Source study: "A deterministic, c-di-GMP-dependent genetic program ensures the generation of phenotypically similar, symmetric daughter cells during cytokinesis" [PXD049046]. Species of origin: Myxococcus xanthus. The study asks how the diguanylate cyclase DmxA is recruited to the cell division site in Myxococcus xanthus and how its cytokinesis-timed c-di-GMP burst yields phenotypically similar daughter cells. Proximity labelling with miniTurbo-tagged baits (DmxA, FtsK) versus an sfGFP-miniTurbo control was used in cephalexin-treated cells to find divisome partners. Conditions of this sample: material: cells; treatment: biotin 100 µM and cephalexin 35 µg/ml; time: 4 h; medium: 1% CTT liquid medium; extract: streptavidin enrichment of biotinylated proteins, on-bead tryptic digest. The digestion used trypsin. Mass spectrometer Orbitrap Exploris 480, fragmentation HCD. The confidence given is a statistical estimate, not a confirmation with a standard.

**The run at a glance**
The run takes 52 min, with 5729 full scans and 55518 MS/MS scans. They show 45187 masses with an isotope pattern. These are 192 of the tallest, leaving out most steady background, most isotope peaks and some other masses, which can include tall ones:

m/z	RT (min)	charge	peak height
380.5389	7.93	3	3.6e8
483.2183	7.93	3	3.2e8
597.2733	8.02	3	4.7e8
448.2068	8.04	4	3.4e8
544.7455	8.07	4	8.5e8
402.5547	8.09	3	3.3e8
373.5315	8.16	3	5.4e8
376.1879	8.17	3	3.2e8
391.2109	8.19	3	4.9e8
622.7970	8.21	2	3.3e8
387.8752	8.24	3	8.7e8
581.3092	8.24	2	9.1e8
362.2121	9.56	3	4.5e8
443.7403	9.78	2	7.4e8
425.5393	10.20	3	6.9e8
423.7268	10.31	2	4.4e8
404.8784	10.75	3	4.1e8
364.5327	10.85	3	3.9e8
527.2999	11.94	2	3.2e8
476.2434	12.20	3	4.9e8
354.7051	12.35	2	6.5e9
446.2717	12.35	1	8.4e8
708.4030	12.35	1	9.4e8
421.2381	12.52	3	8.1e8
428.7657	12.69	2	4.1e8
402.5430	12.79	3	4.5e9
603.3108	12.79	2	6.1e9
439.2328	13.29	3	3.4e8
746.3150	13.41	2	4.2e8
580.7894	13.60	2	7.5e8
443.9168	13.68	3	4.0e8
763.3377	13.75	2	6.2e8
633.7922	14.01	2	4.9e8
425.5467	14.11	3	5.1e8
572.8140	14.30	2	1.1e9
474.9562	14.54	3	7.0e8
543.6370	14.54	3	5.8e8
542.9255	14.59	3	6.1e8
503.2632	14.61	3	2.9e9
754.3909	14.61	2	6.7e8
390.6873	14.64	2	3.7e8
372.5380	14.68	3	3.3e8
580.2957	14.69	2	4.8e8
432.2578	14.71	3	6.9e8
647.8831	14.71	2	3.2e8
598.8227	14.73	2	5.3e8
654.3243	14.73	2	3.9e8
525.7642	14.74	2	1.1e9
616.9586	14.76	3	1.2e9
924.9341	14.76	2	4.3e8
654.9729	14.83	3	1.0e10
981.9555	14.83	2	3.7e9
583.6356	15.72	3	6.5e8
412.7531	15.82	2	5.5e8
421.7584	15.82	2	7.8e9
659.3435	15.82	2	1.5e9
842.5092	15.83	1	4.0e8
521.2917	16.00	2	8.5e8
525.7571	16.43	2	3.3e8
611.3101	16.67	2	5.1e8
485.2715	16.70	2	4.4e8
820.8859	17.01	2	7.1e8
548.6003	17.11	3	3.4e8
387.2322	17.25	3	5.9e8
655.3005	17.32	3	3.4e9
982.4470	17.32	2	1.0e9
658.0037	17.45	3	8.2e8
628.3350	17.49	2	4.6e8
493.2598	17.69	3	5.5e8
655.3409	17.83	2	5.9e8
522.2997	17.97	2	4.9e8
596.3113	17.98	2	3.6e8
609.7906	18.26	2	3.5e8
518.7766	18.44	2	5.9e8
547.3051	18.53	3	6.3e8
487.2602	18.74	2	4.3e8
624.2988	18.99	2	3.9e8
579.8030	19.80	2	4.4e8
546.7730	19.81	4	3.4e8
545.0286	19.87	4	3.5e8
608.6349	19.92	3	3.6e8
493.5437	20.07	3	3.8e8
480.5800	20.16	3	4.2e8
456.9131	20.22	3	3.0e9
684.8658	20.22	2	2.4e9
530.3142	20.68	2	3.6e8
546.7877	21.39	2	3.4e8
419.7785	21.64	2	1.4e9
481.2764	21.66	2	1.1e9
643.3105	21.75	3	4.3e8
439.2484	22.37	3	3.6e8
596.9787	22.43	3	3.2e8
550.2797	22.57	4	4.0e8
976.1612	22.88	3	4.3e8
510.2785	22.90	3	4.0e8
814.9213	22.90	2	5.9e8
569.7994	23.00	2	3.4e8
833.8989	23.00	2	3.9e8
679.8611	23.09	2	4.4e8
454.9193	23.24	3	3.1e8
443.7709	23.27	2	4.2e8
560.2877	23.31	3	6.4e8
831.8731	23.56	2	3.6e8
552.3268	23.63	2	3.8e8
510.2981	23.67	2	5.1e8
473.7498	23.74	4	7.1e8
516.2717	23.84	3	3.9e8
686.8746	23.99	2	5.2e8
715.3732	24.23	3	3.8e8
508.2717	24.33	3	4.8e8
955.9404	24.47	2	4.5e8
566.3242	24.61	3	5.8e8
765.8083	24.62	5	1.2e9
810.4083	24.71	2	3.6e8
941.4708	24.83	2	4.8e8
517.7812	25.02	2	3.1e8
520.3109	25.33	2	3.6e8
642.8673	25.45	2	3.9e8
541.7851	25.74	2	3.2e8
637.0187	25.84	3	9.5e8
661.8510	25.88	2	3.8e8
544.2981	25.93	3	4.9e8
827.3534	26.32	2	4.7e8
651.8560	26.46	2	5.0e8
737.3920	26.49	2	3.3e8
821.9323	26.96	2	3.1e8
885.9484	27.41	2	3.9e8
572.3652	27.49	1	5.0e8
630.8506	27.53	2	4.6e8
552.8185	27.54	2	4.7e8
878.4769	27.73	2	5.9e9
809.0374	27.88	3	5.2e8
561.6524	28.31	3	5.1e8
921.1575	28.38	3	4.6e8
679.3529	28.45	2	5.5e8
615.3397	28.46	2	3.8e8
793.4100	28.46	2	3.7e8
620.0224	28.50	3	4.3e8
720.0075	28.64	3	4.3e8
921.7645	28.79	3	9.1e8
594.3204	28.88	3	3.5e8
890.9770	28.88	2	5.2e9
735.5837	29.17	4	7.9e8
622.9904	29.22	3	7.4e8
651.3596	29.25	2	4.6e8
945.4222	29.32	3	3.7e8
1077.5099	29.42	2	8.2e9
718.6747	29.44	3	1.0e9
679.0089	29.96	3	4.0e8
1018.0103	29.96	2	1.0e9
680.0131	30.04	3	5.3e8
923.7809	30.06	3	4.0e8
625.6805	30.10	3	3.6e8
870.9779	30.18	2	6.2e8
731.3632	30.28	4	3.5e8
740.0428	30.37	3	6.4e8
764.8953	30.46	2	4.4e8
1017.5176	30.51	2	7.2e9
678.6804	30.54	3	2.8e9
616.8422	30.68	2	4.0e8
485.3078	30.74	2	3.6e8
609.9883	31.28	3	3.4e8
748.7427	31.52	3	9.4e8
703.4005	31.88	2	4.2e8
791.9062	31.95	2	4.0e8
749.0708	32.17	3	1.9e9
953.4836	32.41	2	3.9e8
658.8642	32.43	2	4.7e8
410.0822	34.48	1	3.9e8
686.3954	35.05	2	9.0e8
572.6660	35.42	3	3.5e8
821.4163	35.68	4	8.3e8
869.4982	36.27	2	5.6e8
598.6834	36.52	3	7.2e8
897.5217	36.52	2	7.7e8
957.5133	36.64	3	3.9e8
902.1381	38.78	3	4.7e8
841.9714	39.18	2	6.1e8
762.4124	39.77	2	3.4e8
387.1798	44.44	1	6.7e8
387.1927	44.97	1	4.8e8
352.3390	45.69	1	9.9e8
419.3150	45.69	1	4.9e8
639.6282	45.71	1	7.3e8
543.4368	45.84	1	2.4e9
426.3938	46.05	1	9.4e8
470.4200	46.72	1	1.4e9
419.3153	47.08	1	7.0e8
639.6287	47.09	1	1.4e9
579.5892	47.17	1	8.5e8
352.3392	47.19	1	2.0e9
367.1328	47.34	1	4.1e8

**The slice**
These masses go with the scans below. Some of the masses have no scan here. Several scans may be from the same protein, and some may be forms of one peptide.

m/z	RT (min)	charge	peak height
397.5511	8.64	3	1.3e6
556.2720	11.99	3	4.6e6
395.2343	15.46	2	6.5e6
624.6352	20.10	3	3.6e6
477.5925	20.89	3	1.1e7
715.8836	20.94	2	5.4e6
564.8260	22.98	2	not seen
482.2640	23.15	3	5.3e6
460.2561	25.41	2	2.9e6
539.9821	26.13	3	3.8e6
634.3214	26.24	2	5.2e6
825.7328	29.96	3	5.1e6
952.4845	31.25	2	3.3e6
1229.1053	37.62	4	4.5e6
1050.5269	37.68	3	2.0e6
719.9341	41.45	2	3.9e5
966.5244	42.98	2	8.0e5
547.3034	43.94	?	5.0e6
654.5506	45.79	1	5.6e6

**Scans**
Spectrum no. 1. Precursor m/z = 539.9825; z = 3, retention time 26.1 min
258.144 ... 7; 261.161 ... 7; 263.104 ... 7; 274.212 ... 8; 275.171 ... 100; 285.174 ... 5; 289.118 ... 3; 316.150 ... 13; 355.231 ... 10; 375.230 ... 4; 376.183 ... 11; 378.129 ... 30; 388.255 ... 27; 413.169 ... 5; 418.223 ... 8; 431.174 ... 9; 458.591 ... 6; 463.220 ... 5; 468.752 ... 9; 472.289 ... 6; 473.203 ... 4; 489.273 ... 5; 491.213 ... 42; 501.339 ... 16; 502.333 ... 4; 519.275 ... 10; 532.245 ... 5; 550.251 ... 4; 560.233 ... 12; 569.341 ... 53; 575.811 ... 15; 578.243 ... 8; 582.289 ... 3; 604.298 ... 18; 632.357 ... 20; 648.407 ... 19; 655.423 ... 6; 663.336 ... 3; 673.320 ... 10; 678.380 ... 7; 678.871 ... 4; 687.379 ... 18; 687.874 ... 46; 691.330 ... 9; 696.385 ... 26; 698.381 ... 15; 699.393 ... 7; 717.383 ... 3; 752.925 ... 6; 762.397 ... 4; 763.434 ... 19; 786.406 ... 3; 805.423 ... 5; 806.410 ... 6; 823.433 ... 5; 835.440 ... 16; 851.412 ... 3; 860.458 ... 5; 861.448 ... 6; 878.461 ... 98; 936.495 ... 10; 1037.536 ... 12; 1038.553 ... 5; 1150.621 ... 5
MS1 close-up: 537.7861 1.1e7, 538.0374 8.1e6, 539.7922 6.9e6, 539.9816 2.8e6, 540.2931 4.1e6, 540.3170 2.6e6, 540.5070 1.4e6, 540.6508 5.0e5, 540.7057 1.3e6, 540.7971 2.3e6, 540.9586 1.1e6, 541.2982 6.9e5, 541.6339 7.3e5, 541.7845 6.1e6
Putative peptide: LIQLLTTHEPPLSR
Reliability: almost certain, 99%
Could also be: n/a
From: Alcohol dehydrogenase (BHS09_28165, A0AAE6G3W1)
Ions assigned:
* 375.230 = y3
* 472.289 = y4
* 569.341 = y5
* 285.174 = y5(2+)
* 698.381 = y6
* 835.440 = y7
* 418.223 = y7(2+)
* 936.495 = y8
* 468.752 = y8(2+)
* 1037.536 = y9
* 519.275 = y9(2+)
* 1150.621 = y10
* 575.811 = y10(2+)
* 632.357 = y11(2+)
* 696.385 = y12(2+)
* 752.925 = y13(2+)
* 355.231 = b3
* 687.379 = y12-H2O(2+)
* 687.874 = y12-NH3(2+)

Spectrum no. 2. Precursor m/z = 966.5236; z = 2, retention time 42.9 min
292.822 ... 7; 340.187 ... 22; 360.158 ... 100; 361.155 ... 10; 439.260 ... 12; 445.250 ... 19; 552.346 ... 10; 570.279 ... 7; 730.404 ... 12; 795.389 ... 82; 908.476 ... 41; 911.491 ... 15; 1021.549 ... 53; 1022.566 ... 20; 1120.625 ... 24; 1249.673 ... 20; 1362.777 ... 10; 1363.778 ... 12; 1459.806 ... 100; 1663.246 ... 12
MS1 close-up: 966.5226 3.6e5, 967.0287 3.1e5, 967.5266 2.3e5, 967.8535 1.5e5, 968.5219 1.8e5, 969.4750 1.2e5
Putative peptide: LMDLPLEVILPFSSTEK
Reliability: almost certain, 99%
Could also be: n/a
From: Probable GTP-binding protein EngB (engB, Q1D7Z0)
Ions assigned:
* 795.389 = y7
* 908.476 = y8
* 1021.549 = y9
* 1120.625 = y10
* 1249.673 = y11
* 1459.806 = y13
* 730.404 = y13(2+)
* 360.158 = b3
* 911.491 = b8
* 1363.778 = b12-H2O
* 340.187 = int(PLE)

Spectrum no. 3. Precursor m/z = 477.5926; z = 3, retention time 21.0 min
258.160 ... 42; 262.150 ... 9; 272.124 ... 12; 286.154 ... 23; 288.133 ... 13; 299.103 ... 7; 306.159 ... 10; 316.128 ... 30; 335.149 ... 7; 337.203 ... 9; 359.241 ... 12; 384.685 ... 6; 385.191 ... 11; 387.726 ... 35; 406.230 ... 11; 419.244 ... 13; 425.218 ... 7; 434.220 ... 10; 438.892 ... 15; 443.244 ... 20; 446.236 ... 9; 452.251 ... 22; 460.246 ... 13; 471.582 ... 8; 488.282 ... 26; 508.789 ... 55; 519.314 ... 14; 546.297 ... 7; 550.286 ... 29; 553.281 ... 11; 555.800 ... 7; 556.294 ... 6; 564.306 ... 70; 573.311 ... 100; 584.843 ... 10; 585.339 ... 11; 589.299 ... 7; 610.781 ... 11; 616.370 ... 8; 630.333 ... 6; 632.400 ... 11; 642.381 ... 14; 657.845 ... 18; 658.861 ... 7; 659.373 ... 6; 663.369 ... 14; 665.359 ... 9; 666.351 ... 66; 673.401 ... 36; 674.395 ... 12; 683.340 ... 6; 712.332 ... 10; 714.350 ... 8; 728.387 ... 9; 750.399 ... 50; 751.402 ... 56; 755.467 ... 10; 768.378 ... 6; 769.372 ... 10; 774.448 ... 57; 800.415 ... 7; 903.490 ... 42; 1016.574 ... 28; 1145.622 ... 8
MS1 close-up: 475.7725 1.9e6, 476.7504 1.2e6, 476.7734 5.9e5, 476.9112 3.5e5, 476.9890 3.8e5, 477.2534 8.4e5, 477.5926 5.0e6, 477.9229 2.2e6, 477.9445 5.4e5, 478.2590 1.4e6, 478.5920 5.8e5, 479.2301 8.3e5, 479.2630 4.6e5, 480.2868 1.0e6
Putative peptide: VWELETGKELAR
Reliability: almost certain, 99%
Could also be: n/a
From: WD domain, G-beta repeat protein (MXAN_4130, Q1D4W8)
Ions assigned:
* 359.241 = y3
* 488.282 = y4
* 616.370 = y5
* 673.401 = y6
* 337.203 = y6(2+)
* 774.448 = y7
* 387.726 = y7(2+)
* 903.490 = y8
* 452.251 = y8(2+)
* 1016.574 = y9
* 508.789 = y9(2+)
* 1145.622 = y10
* 573.311 = y10(2+)
* 666.351 = y11(2+)
* 286.154 = b2
* 443.244 = y8-H2O(2+)
* 564.306 = y10-H2O(2+)
* 657.845 = y11-NH3(2+)
* 258.160 = a2
* 288.133 = int(WE-CO)
* 316.128 = int(WE)

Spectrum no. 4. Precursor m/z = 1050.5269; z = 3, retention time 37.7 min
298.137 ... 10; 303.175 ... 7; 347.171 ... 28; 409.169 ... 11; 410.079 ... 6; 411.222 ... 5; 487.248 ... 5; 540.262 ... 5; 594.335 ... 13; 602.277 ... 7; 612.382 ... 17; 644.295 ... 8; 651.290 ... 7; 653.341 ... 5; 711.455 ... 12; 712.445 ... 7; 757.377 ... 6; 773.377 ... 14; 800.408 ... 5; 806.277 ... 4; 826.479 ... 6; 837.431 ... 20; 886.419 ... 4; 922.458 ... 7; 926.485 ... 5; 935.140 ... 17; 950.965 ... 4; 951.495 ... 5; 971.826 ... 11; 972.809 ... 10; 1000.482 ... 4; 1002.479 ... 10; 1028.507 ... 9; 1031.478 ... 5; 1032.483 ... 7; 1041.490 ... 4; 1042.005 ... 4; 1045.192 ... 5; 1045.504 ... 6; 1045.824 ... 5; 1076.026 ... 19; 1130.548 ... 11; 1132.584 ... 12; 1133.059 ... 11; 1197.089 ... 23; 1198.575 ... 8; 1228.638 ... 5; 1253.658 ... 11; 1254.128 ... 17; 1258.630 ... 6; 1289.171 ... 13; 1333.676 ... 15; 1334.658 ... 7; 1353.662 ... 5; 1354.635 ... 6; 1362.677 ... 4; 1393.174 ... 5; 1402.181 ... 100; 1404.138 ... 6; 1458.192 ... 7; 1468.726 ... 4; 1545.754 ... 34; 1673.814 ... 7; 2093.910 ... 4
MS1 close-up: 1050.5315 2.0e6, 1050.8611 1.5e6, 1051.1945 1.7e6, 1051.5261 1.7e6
Putative peptide: FAQPEALELFC[Carbamidomethyl]AVKPDGTFSDDVPLVAGR
Reliability: almost certain, 99%
Could also be: n/a
From: Isoleucine--tRNA ligase (ileS, A0AAE6KVF3)
Ions assigned:
* 303.175 = y3
* 612.382 = y6
* 711.455 = y7
* 826.479 = y8
* 1333.676 = y13
* 1545.754 = y15
* 773.377 = y15(2+)
* 837.431 = y16(2+)
* 1002.479 = y19(2+)
* 1076.026 = y20(2+)
* 1132.584 = y21(2+)
* 1197.089 = y22(2+)
* 1253.658 = y23(2+)
* 1289.171 = y24(2+)
* 1353.662 = y25(2+)
* 1402.181 = y26(2+)
* 935.140 = y26(3+)
* 347.171 = b3
* 644.295 = b6
* 757.377 = b7
* 886.419 = b8
* 1258.630 = y12-H2O
* 1393.174 = y26-H2O(2+)
* 298.137 = int(PEA)
* 411.222 = int(PEAL)
* 540.262 = int(PEALE)

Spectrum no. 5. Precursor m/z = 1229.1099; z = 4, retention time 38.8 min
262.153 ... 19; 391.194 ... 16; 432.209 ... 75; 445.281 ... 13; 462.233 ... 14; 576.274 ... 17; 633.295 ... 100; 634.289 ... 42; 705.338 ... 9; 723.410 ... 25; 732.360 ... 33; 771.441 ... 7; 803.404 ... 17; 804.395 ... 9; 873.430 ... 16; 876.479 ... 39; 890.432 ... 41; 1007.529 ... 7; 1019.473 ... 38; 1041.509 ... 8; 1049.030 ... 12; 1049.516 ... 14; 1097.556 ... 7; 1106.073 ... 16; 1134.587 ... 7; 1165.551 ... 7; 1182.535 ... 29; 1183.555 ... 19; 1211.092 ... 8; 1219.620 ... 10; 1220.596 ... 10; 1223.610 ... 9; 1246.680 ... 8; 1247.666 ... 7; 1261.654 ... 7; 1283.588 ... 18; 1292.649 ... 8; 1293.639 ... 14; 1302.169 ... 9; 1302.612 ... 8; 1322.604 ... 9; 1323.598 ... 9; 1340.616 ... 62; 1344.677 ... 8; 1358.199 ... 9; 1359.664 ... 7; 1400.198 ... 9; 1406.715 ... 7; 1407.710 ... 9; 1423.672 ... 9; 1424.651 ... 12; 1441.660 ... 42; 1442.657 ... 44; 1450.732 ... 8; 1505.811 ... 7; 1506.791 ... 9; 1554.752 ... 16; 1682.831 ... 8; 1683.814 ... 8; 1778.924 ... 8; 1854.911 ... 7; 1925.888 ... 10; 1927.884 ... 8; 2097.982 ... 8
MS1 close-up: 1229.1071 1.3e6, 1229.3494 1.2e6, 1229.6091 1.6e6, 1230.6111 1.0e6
Putative peptide: unassigned

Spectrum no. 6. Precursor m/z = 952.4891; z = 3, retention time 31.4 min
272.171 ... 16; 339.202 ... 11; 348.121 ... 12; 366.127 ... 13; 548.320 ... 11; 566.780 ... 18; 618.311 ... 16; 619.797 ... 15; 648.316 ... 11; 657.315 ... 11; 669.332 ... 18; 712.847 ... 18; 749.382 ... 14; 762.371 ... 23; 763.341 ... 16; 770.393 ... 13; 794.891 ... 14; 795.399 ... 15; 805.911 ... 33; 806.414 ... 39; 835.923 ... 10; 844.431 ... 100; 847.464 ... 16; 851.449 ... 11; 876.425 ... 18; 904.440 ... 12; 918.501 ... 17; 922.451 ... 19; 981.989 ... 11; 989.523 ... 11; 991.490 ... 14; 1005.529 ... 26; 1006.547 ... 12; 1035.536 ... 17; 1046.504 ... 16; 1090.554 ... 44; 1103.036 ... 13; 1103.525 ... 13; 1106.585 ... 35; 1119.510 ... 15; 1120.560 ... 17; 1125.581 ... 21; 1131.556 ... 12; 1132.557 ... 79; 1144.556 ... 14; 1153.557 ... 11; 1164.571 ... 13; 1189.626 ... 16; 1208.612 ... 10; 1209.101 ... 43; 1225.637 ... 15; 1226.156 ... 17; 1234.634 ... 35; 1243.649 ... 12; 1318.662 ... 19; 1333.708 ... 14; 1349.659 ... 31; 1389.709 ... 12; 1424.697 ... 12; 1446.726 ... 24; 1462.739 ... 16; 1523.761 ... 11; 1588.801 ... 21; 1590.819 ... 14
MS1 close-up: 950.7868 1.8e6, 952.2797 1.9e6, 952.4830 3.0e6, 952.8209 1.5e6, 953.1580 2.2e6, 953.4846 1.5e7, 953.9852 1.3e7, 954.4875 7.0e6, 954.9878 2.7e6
Putative peptide: GGDQYVRDDLPPLIAIPTTAGTGSEVGR
Reliability: about even, 60%
Could also be: n/a
From: Alcohol dehydrogenase (BHS09_28165, A0AAE6G3W1), if the peptide is right
Ions assigned:
* 762.371 = y8
* 1132.557 = y12
* 566.780 = y12(2+)
* 1119.510 = b10
* 657.315 = b12(2+)
* 770.393 = b14(2+)
* 805.911 = b15(2+)
* 806.414 = b15(2+) isotope
Further peaks fit a co-eluting peptide: VSPEDVQHVVYGNVVQTSADAIYLPR/3 at m/z 952.82, with y2 272.171, y4 548.320, y7 847.464, y8 918.501, y9 1005.529, b10 1090.554, y10 1106.585, y11 1234.634, y12 1333.708

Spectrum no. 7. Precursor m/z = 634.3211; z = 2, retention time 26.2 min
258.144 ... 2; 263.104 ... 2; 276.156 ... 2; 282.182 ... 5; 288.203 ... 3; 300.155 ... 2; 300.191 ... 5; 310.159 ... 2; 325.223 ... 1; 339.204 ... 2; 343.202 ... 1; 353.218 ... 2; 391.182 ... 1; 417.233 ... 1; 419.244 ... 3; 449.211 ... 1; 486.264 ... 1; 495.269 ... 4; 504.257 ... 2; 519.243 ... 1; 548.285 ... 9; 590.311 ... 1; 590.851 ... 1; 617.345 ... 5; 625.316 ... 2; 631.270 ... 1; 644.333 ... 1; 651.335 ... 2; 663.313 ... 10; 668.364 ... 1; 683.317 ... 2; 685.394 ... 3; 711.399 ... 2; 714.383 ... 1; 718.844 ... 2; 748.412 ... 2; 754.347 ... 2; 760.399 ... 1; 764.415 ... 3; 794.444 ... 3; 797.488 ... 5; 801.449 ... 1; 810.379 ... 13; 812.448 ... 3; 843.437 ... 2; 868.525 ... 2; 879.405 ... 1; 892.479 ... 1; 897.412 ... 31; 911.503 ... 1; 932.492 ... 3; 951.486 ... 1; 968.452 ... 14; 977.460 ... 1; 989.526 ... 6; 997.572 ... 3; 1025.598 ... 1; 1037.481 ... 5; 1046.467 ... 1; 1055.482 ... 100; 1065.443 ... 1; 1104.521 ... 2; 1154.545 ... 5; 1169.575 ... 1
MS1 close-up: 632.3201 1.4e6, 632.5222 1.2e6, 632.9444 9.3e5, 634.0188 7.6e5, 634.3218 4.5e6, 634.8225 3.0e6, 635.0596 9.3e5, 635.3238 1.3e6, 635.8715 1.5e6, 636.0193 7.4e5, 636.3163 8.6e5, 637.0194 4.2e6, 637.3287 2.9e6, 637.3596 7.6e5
Putative peptide: LVSASFDEMLR
Reliability: almost certain, 99%
Could also be: n/a
From: WD domain, G-beta repeat protein (MXAN_4130, Q1D4W8)
Ions assigned:
* 288.203 = y2
* 419.244 = y3
* 548.285 = y4
* 663.313 = y5
* 810.379 = y6
* 897.412 = y7
* 449.211 = y7(2+)
* 968.452 = y8
* 1055.482 = y9
* 1154.545 = y10
* 300.191 = b3
* 879.405 = y7-H2O
* 519.243 = y9-H2O(2+)
* 282.182 = b3-H2O
* 353.218 = b4-H2O
* 625.316 = prec-H2O(2+)
* 258.144 = int(VSA)
* 263.104 = int(FD)

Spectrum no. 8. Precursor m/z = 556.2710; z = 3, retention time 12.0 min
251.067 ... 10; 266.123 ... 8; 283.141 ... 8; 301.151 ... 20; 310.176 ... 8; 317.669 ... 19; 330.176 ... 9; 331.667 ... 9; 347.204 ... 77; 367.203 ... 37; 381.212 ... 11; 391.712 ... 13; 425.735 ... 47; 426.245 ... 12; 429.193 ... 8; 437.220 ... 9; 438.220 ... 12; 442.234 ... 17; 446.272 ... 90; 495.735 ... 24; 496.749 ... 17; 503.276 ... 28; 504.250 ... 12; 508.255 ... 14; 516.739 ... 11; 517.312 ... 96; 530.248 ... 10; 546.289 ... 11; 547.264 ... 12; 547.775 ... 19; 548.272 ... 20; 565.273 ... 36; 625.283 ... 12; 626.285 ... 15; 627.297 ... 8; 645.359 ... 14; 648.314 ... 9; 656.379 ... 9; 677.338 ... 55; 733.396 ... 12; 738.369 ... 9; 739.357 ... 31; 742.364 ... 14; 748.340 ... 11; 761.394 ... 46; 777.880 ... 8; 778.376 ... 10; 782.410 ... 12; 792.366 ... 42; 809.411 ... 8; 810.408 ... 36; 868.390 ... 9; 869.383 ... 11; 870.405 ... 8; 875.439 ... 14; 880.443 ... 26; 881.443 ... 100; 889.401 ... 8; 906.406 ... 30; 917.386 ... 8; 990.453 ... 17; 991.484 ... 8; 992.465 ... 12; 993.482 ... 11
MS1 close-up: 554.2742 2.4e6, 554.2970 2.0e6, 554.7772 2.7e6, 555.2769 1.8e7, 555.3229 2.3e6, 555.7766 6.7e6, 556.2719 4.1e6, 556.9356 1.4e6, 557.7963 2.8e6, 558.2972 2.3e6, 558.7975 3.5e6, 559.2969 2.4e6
Putative peptide: LEGHAGPVNDC[Carbamidomethyl]AVTAR
Reliability: almost certain, 99%
Could also be: n/a
From: WD domain, G-beta repeat protein (MXAN_4130, Q1D4W8)
Ions assigned:
* 347.204 = y3
* 446.272 = y4
* 517.312 = y5
* 677.338 = y6
* 792.366 = y7
* 906.406 = y8
* 437.220 = b4
* 508.255 = b5
* 565.273 = b6
* 283.141 = b6(2+)
* 331.667 = b7(2+)
* 761.394 = b8
* 875.439 = b9
* 438.220 = b9(2+)
* 990.453 = b10
* 495.735 = b10(2+)
* 330.176 = y3-NH3
* 547.264 = b6-H2O
* 733.396 = a8
* 266.123 = int(GHA)
Further peaks fit a co-eluting peptide: TQAAIDEAYK/2 at m/z 555.28, with b3 301.151, y2 310.176, y3 381.212, y5 625.283, y6 738.369, y8 880.443

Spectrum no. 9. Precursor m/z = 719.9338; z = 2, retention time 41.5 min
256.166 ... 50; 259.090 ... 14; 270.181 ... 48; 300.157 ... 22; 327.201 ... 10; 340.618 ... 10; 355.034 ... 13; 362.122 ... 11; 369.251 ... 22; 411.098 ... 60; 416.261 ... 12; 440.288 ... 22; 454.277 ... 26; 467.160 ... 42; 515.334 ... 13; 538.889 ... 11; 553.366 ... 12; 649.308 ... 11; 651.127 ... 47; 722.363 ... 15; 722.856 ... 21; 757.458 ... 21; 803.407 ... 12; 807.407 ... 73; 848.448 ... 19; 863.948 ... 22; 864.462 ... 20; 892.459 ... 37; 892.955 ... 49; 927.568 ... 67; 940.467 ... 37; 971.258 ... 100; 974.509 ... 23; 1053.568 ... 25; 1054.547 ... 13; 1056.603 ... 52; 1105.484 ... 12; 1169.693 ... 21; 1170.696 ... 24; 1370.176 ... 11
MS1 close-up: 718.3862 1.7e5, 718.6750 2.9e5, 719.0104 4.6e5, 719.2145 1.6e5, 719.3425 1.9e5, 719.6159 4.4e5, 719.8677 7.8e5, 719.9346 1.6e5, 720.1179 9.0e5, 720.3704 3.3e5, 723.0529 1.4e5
Putative peptide: GIVLEGLELVAVAR
Reliability: highly likely, 90%
Could also be: n/a
From: WD domain, G-beta repeat protein (MXAN_4130, Q1D4W8)
Ions assigned:
* 416.261 = y4
* 515.334 = y5
* 757.458 = y7
* 927.568 = y9
* 1056.603 = y10
* 1169.693 = y11
* 270.181 = b3
* 300.157 = int(LEG)
* 1170.696 = y11 isotope

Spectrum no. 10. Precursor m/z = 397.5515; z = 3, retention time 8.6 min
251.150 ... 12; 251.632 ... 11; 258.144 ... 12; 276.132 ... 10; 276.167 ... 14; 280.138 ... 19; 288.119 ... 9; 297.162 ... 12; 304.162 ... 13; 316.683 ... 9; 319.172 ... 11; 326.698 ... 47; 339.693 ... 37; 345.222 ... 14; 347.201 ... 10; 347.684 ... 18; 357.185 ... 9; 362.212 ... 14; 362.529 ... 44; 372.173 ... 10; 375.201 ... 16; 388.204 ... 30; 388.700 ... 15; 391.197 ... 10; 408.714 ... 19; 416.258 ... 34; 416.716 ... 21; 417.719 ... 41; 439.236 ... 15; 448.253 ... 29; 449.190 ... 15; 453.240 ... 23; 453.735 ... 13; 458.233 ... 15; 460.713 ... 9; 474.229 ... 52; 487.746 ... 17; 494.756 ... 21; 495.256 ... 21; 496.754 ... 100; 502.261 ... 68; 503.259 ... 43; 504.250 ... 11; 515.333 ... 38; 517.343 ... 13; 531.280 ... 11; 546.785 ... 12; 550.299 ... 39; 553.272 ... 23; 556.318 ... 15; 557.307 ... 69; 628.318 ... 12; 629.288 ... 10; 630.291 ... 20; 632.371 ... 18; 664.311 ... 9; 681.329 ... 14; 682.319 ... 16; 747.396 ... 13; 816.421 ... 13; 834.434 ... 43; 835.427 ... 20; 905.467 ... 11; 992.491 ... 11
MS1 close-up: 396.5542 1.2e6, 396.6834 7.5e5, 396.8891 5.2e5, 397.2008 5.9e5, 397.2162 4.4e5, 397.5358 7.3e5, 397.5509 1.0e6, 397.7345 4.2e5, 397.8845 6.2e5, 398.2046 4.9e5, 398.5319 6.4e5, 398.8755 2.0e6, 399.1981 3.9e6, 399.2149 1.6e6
Putative peptide: VVSASDDKTLR
Reliability: almost certain, 99%
Could also be: n/a
From: WD domain, G-beta repeat protein (MXAN_4130, Q1D4W8)
Ions assigned:
* 517.343 = y4
* 632.371 = y5
* 747.396 = y6
* 834.434 = y7
* 417.719 = y7(2+)
* 905.467 = y8
* 453.240 = y8(2+)
* 992.491 = y9
* 496.754 = y9(2+)
* 816.421 = y7-H2O
* 408.714 = y7-H2O(2+)
* 487.746 = y9-H2O(2+)
* 258.144 = int(VSA)

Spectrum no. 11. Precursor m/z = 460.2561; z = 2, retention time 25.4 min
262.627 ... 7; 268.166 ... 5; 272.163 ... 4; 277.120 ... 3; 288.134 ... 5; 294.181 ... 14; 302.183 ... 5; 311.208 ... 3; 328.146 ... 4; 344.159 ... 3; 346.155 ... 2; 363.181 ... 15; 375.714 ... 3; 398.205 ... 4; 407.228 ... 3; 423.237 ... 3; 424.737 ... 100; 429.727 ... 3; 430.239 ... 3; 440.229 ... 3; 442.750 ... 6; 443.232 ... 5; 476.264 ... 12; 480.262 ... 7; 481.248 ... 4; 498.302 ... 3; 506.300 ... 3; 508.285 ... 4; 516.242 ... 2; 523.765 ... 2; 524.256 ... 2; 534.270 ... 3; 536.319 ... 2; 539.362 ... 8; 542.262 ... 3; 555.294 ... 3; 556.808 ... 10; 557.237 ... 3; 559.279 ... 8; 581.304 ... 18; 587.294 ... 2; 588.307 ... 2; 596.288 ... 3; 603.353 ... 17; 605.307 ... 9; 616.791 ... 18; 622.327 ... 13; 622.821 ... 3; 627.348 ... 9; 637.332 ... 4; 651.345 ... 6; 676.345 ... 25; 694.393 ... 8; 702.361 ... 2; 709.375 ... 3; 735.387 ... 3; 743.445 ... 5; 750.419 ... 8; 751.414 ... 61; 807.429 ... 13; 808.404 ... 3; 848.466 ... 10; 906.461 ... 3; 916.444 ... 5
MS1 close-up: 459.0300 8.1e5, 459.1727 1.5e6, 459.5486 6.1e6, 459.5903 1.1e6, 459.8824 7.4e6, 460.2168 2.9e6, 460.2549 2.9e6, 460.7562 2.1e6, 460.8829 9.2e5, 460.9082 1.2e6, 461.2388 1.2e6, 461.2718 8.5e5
Putative peptide: APGITWFK
Reliability: almost certain, 99%
Could also be: n/a
From: Cytochrome c oxidase subunit 1 (BHS09_30455, A0AAE6KV75)
Ions assigned:
* 294.181 = y2
* 480.262 = y3
* 581.304 = y4
* 694.393 = y5
* 751.414 = y6
* 848.466 = y7
* 424.737 = y7(2+)
* 268.166 = int(PGI)
* 272.163 = int(GIT)
* 288.134 = int(TW)
* 555.294 = int(PGITW)
* 702.361 = int(PGITWF)

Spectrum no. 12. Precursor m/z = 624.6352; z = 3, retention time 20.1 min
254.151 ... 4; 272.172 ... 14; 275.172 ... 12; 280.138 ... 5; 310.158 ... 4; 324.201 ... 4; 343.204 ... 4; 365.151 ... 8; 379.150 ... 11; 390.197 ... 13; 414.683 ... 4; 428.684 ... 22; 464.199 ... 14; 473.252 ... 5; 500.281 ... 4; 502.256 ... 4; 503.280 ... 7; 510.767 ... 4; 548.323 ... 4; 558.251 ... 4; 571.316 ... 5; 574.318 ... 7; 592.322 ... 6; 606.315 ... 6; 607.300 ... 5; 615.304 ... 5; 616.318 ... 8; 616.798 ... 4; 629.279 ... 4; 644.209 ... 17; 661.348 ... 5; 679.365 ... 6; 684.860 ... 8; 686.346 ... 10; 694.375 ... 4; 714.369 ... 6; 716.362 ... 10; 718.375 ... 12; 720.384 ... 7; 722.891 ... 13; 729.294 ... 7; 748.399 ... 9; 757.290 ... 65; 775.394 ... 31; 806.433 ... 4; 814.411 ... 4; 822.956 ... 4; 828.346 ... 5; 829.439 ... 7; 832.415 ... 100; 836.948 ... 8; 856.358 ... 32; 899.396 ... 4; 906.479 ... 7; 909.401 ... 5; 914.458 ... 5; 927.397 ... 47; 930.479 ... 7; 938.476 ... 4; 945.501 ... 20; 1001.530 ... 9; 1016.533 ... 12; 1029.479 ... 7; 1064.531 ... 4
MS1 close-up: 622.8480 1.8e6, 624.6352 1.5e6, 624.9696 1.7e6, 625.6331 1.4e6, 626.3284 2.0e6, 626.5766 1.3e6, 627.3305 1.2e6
Putative peptide: SHSC[Carbamidomethyl]DGIVALGGGSALDAGK
Reliability: almost certain, 99%
Could also be: n/a
From: Alcohol dehydrogenase (BHS09_28165, A0AAE6G3W1)
Ions assigned:
* 275.172 = y3
* 390.197 = y4
* 503.280 = y5
* 574.318 = y6
* 661.348 = y7
* 718.375 = y8
* 775.394 = y9
* 832.415 = y10
* 945.501 = y11
* 473.252 = y11(2+)
* 1016.533 = y12
* 644.209 = b6
* 757.290 = b7
* 379.150 = b7(2+)
* 856.358 = b8
* 428.684 = b8(2+)
* 927.397 = b9
* 464.199 = b9(2+)
* 814.411 = y10-H2O
* 729.294 = a7
* 899.396 = a9

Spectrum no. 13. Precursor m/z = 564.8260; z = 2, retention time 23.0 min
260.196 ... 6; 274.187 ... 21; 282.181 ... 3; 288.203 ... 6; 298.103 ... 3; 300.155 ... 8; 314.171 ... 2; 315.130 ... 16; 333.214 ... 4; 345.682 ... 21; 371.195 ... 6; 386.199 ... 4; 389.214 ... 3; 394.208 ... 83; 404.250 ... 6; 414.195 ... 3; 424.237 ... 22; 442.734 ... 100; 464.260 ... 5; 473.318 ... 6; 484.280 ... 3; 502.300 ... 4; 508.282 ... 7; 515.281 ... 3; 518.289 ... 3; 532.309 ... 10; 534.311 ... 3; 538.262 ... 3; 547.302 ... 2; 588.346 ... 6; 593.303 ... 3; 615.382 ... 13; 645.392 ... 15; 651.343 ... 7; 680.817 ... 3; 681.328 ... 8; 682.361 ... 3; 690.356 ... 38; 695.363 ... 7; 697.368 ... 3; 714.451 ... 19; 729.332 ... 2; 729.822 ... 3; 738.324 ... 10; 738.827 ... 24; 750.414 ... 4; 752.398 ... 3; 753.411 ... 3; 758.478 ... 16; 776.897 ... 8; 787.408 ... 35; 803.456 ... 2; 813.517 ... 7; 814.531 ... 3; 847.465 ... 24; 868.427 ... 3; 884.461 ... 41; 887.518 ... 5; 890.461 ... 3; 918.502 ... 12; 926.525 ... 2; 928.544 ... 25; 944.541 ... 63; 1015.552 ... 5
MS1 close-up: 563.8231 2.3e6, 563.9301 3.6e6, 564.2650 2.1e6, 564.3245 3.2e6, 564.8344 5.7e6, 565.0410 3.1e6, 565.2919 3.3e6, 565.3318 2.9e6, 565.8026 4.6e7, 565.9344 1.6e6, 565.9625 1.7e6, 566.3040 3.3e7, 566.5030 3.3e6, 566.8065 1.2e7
Putative peptide: IPAPVLEAYR
Reliability: highly likely, 90%
Could also be: n/a
From: WD domain, G-beta repeat protein (MXAN_4130, Q1D4W8)
Ions assigned:
* 538.262 = y4
* 651.343 = y5
* 750.414 = y6
* 847.465 = y7
* 424.237 = y7(2+)
* 918.502 = y8
* 1015.552 = y9
* 508.282 = y9(2+)
* 282.181 = b3
Further peaks fit a co-eluting peptide: VFPPPEAFAR/2 at m/z 565.80, with y4 464.260, y5 593.303, y6 690.356, y7 787.408, y8 884.461

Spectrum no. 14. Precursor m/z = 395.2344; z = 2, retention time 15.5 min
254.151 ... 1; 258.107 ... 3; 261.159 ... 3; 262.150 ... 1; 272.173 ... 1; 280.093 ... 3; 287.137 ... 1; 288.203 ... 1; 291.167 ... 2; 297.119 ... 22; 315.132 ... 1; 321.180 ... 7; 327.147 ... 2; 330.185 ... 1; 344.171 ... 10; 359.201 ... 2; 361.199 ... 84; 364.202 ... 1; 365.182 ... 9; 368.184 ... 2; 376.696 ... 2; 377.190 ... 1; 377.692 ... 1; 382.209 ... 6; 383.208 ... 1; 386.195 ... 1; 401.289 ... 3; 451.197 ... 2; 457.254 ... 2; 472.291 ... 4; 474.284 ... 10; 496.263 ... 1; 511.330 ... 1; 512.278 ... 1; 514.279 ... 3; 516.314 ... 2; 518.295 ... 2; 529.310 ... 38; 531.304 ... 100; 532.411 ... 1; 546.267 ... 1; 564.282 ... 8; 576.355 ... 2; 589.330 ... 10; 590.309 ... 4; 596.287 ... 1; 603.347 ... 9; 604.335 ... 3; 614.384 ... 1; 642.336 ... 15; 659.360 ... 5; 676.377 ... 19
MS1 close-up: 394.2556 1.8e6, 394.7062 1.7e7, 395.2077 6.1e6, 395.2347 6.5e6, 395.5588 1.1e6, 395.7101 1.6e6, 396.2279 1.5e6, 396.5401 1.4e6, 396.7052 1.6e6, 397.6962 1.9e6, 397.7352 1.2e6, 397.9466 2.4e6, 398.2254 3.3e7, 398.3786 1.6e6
Putative peptide: LFGISPR
Reliability: almost certain, 99%
Could also be: n/a
From: SDR family NAD(P)-dependent oxidoreductase (HNV28_26400, A0A7Y4MT72)
Ions assigned:
* 272.173 = y2
* 359.201 = y3
* 472.291 = y4
* 529.310 = y5
* 676.377 = y6
* 261.159 = b2
* 518.295 = b5
* 512.278 = y5-NH3
* 659.360 = y6-NH3
* 330.185 = y6-NH3(2+)

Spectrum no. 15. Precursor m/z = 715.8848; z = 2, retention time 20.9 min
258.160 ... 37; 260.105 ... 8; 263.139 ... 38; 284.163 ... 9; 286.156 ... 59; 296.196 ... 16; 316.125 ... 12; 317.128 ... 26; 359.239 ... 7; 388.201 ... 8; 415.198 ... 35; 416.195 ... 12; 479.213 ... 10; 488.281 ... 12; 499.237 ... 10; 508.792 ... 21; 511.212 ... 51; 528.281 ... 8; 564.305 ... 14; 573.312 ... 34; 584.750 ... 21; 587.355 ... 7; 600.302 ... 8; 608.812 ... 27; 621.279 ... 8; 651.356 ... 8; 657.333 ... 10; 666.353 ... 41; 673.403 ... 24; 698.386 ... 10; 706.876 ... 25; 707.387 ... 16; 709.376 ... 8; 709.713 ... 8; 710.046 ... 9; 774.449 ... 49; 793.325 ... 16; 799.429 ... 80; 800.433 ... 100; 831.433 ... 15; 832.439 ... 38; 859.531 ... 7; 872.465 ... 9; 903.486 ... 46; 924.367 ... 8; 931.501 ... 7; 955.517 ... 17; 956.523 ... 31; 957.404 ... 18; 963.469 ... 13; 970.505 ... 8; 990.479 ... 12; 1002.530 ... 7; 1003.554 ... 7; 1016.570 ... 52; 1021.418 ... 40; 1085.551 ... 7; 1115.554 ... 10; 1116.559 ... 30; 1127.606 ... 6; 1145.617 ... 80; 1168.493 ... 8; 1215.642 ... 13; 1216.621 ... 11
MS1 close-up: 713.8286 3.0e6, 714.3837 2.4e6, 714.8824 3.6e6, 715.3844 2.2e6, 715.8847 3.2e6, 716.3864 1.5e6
Same neutral mass as scan 3, at another charge and at about the same time. Recurring here: scan 3's y6, y7, y8, y9, y9(2+), y10, y10(2+) and y11(2+).
Putative peptide: VWELETGKELAR
Reliability: almost certain, 99%
Could also be: n/a
From: WD domain, G-beta repeat protein (MXAN_4130, Q1D4W8)
Ions assigned:
* 359.239 = y3
* 488.281 = y4
* 673.403 = y6
* 774.449 = y7
* 903.486 = y8
* 1016.570 = y9
* 508.792 = y9(2+)
* 1145.617 = y10
* 573.312 = y10(2+)
* 666.353 = y11(2+)
* 286.156 = b2
* 415.198 = b3
* 528.281 = b4
* 657.333 = b5
* 1127.606 = y10-H2O
* 564.305 = y10-H2O(2+)
* 258.160 = a2
* 706.876 = prec-H2O(2+)

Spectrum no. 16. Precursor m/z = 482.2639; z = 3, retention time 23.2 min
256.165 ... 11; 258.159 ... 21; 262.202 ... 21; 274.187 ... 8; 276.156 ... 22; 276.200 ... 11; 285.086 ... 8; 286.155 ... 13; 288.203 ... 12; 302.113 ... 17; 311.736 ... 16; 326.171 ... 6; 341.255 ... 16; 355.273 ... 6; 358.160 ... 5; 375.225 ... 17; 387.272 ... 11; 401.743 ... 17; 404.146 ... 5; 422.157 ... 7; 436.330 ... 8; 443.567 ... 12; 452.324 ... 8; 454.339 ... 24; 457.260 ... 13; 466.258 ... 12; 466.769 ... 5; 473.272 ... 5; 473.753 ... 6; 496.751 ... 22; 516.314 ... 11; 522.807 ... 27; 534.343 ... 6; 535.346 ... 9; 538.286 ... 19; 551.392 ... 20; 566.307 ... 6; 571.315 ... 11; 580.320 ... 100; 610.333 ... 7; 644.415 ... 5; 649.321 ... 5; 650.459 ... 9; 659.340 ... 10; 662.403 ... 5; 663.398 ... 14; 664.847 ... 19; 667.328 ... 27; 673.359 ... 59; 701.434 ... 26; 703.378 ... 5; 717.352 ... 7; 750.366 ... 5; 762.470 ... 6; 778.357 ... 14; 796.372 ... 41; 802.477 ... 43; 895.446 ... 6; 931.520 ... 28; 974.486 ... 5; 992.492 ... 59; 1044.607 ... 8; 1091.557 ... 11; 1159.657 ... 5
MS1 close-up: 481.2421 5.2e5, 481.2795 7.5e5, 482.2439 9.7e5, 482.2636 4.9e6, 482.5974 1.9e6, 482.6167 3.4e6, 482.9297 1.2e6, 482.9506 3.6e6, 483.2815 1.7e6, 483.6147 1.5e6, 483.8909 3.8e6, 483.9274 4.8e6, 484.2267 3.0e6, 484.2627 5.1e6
Putative peptide: VWDLETGKELVR
Reliability: almost certain, 99%
Could also be: n/a
From: WD domain, G-beta repeat protein (MXAN_4130, Q1D4W8)
Ions assigned:
* 274.187 = y2
* 387.272 = y3
* 516.314 = y4
* 644.415 = y5
* 701.434 = y6
* 802.477 = y7
* 401.743 = y7(2+)
* 931.520 = y8
* 1044.607 = y9
* 522.807 = y9(2+)
* 580.320 = y10(2+)
* 673.359 = y11(2+)
* 286.155 = b2
* 457.260 = y8-H2O(2+)
* 571.315 = y10-H2O(2+)
* 664.847 = y11-NH3(2+)
* 258.159 = a2
* 302.113 = int(WD)
* 358.160 = int(DLE)
Further peaks fit a co-eluting peptide: LLKVPVEEYVEK/3 at m/z 482.61, with y2 276.156, b3 355.273, y3 375.225, b4 454.339, y4 538.286, b5 551.392, b6 650.459, y5 667.328, y6 796.372, y7 895.446, y8 992.492, y9 1091.557

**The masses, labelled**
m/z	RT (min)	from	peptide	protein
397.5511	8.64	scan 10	VVSASDDKTLR	WD domain, G-beta repeat protein (Q1D4W8)
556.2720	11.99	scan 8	LEGHAGPVNDC[Carbamidomethyl]AVTAR	WD domain, G-beta repeat protein (Q1D4W8)
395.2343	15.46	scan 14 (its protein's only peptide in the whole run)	LFGISPR	SDR family NAD(P)-dependent oxidoreductase (A0A7Y4MT72) (rests on one peptide)
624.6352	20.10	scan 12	SHSC[Carbamidomethyl]DGIVALGGGSALDAGK	Alcohol dehydrogenase (A0AAE6G3W1)
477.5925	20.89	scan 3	VWELETGKELAR	WD domain, G-beta repeat protein (Q1D4W8)
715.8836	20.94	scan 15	VWELETGKELAR	WD domain, G-beta repeat protein (Q1D4W8)
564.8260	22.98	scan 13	IPAPVLEAYR	WD domain, G-beta repeat protein (Q1D4W8)
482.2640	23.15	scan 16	VWDLETGKELVR	WD domain, G-beta repeat protein (Q1D4W8)
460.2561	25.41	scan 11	APGITWFK	Cytochrome c oxidase subunit 1 (A0AAE6KV75)
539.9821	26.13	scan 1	LIQLLTTHEPPLSR	Alcohol dehydrogenase (A0AAE6G3W1)
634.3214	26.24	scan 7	LVSASFDEMLR	WD domain, G-beta repeat protein (Q1D4W8)
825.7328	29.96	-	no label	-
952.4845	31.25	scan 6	GGDQYVRDDLPPLIAIPTTAGTGSEVGR (uncertain)	Alcohol dehydrogenase (A0AAE6G3W1), if the peptide is right
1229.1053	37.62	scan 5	no label	-
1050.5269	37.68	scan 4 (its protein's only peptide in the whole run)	FAQPEALELFC[Carbamidomethyl]AVKPDGTFSDDVPLVAGR	ileS (rests on one peptide)
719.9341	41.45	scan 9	GIVLEGLELVAVAR	WD domain, G-beta repeat protein (Q1D4W8)
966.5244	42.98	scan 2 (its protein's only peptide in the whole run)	LMDLPLEVILPFSSTEK	engB (rests on one peptide)
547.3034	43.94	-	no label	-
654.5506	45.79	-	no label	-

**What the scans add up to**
- Scans 1 and 12: 2 peptides of Alcohol dehydrogenase (BHS09_28165, A0AAE6G3W1). These scans cover residues 95-128 of its 394 residues. Scan 6 may belong here too.
- Scans 3, 7, 8, 9, 10, 13, 15 and 16: 7 peptides of WD domain, G-beta repeat protein (MXAN_4130, Q1D4W8). These scans cover residues 304-317, 553-575, 635-645, 904-919, 974-985 and 1123-1132 of its 1399 residues.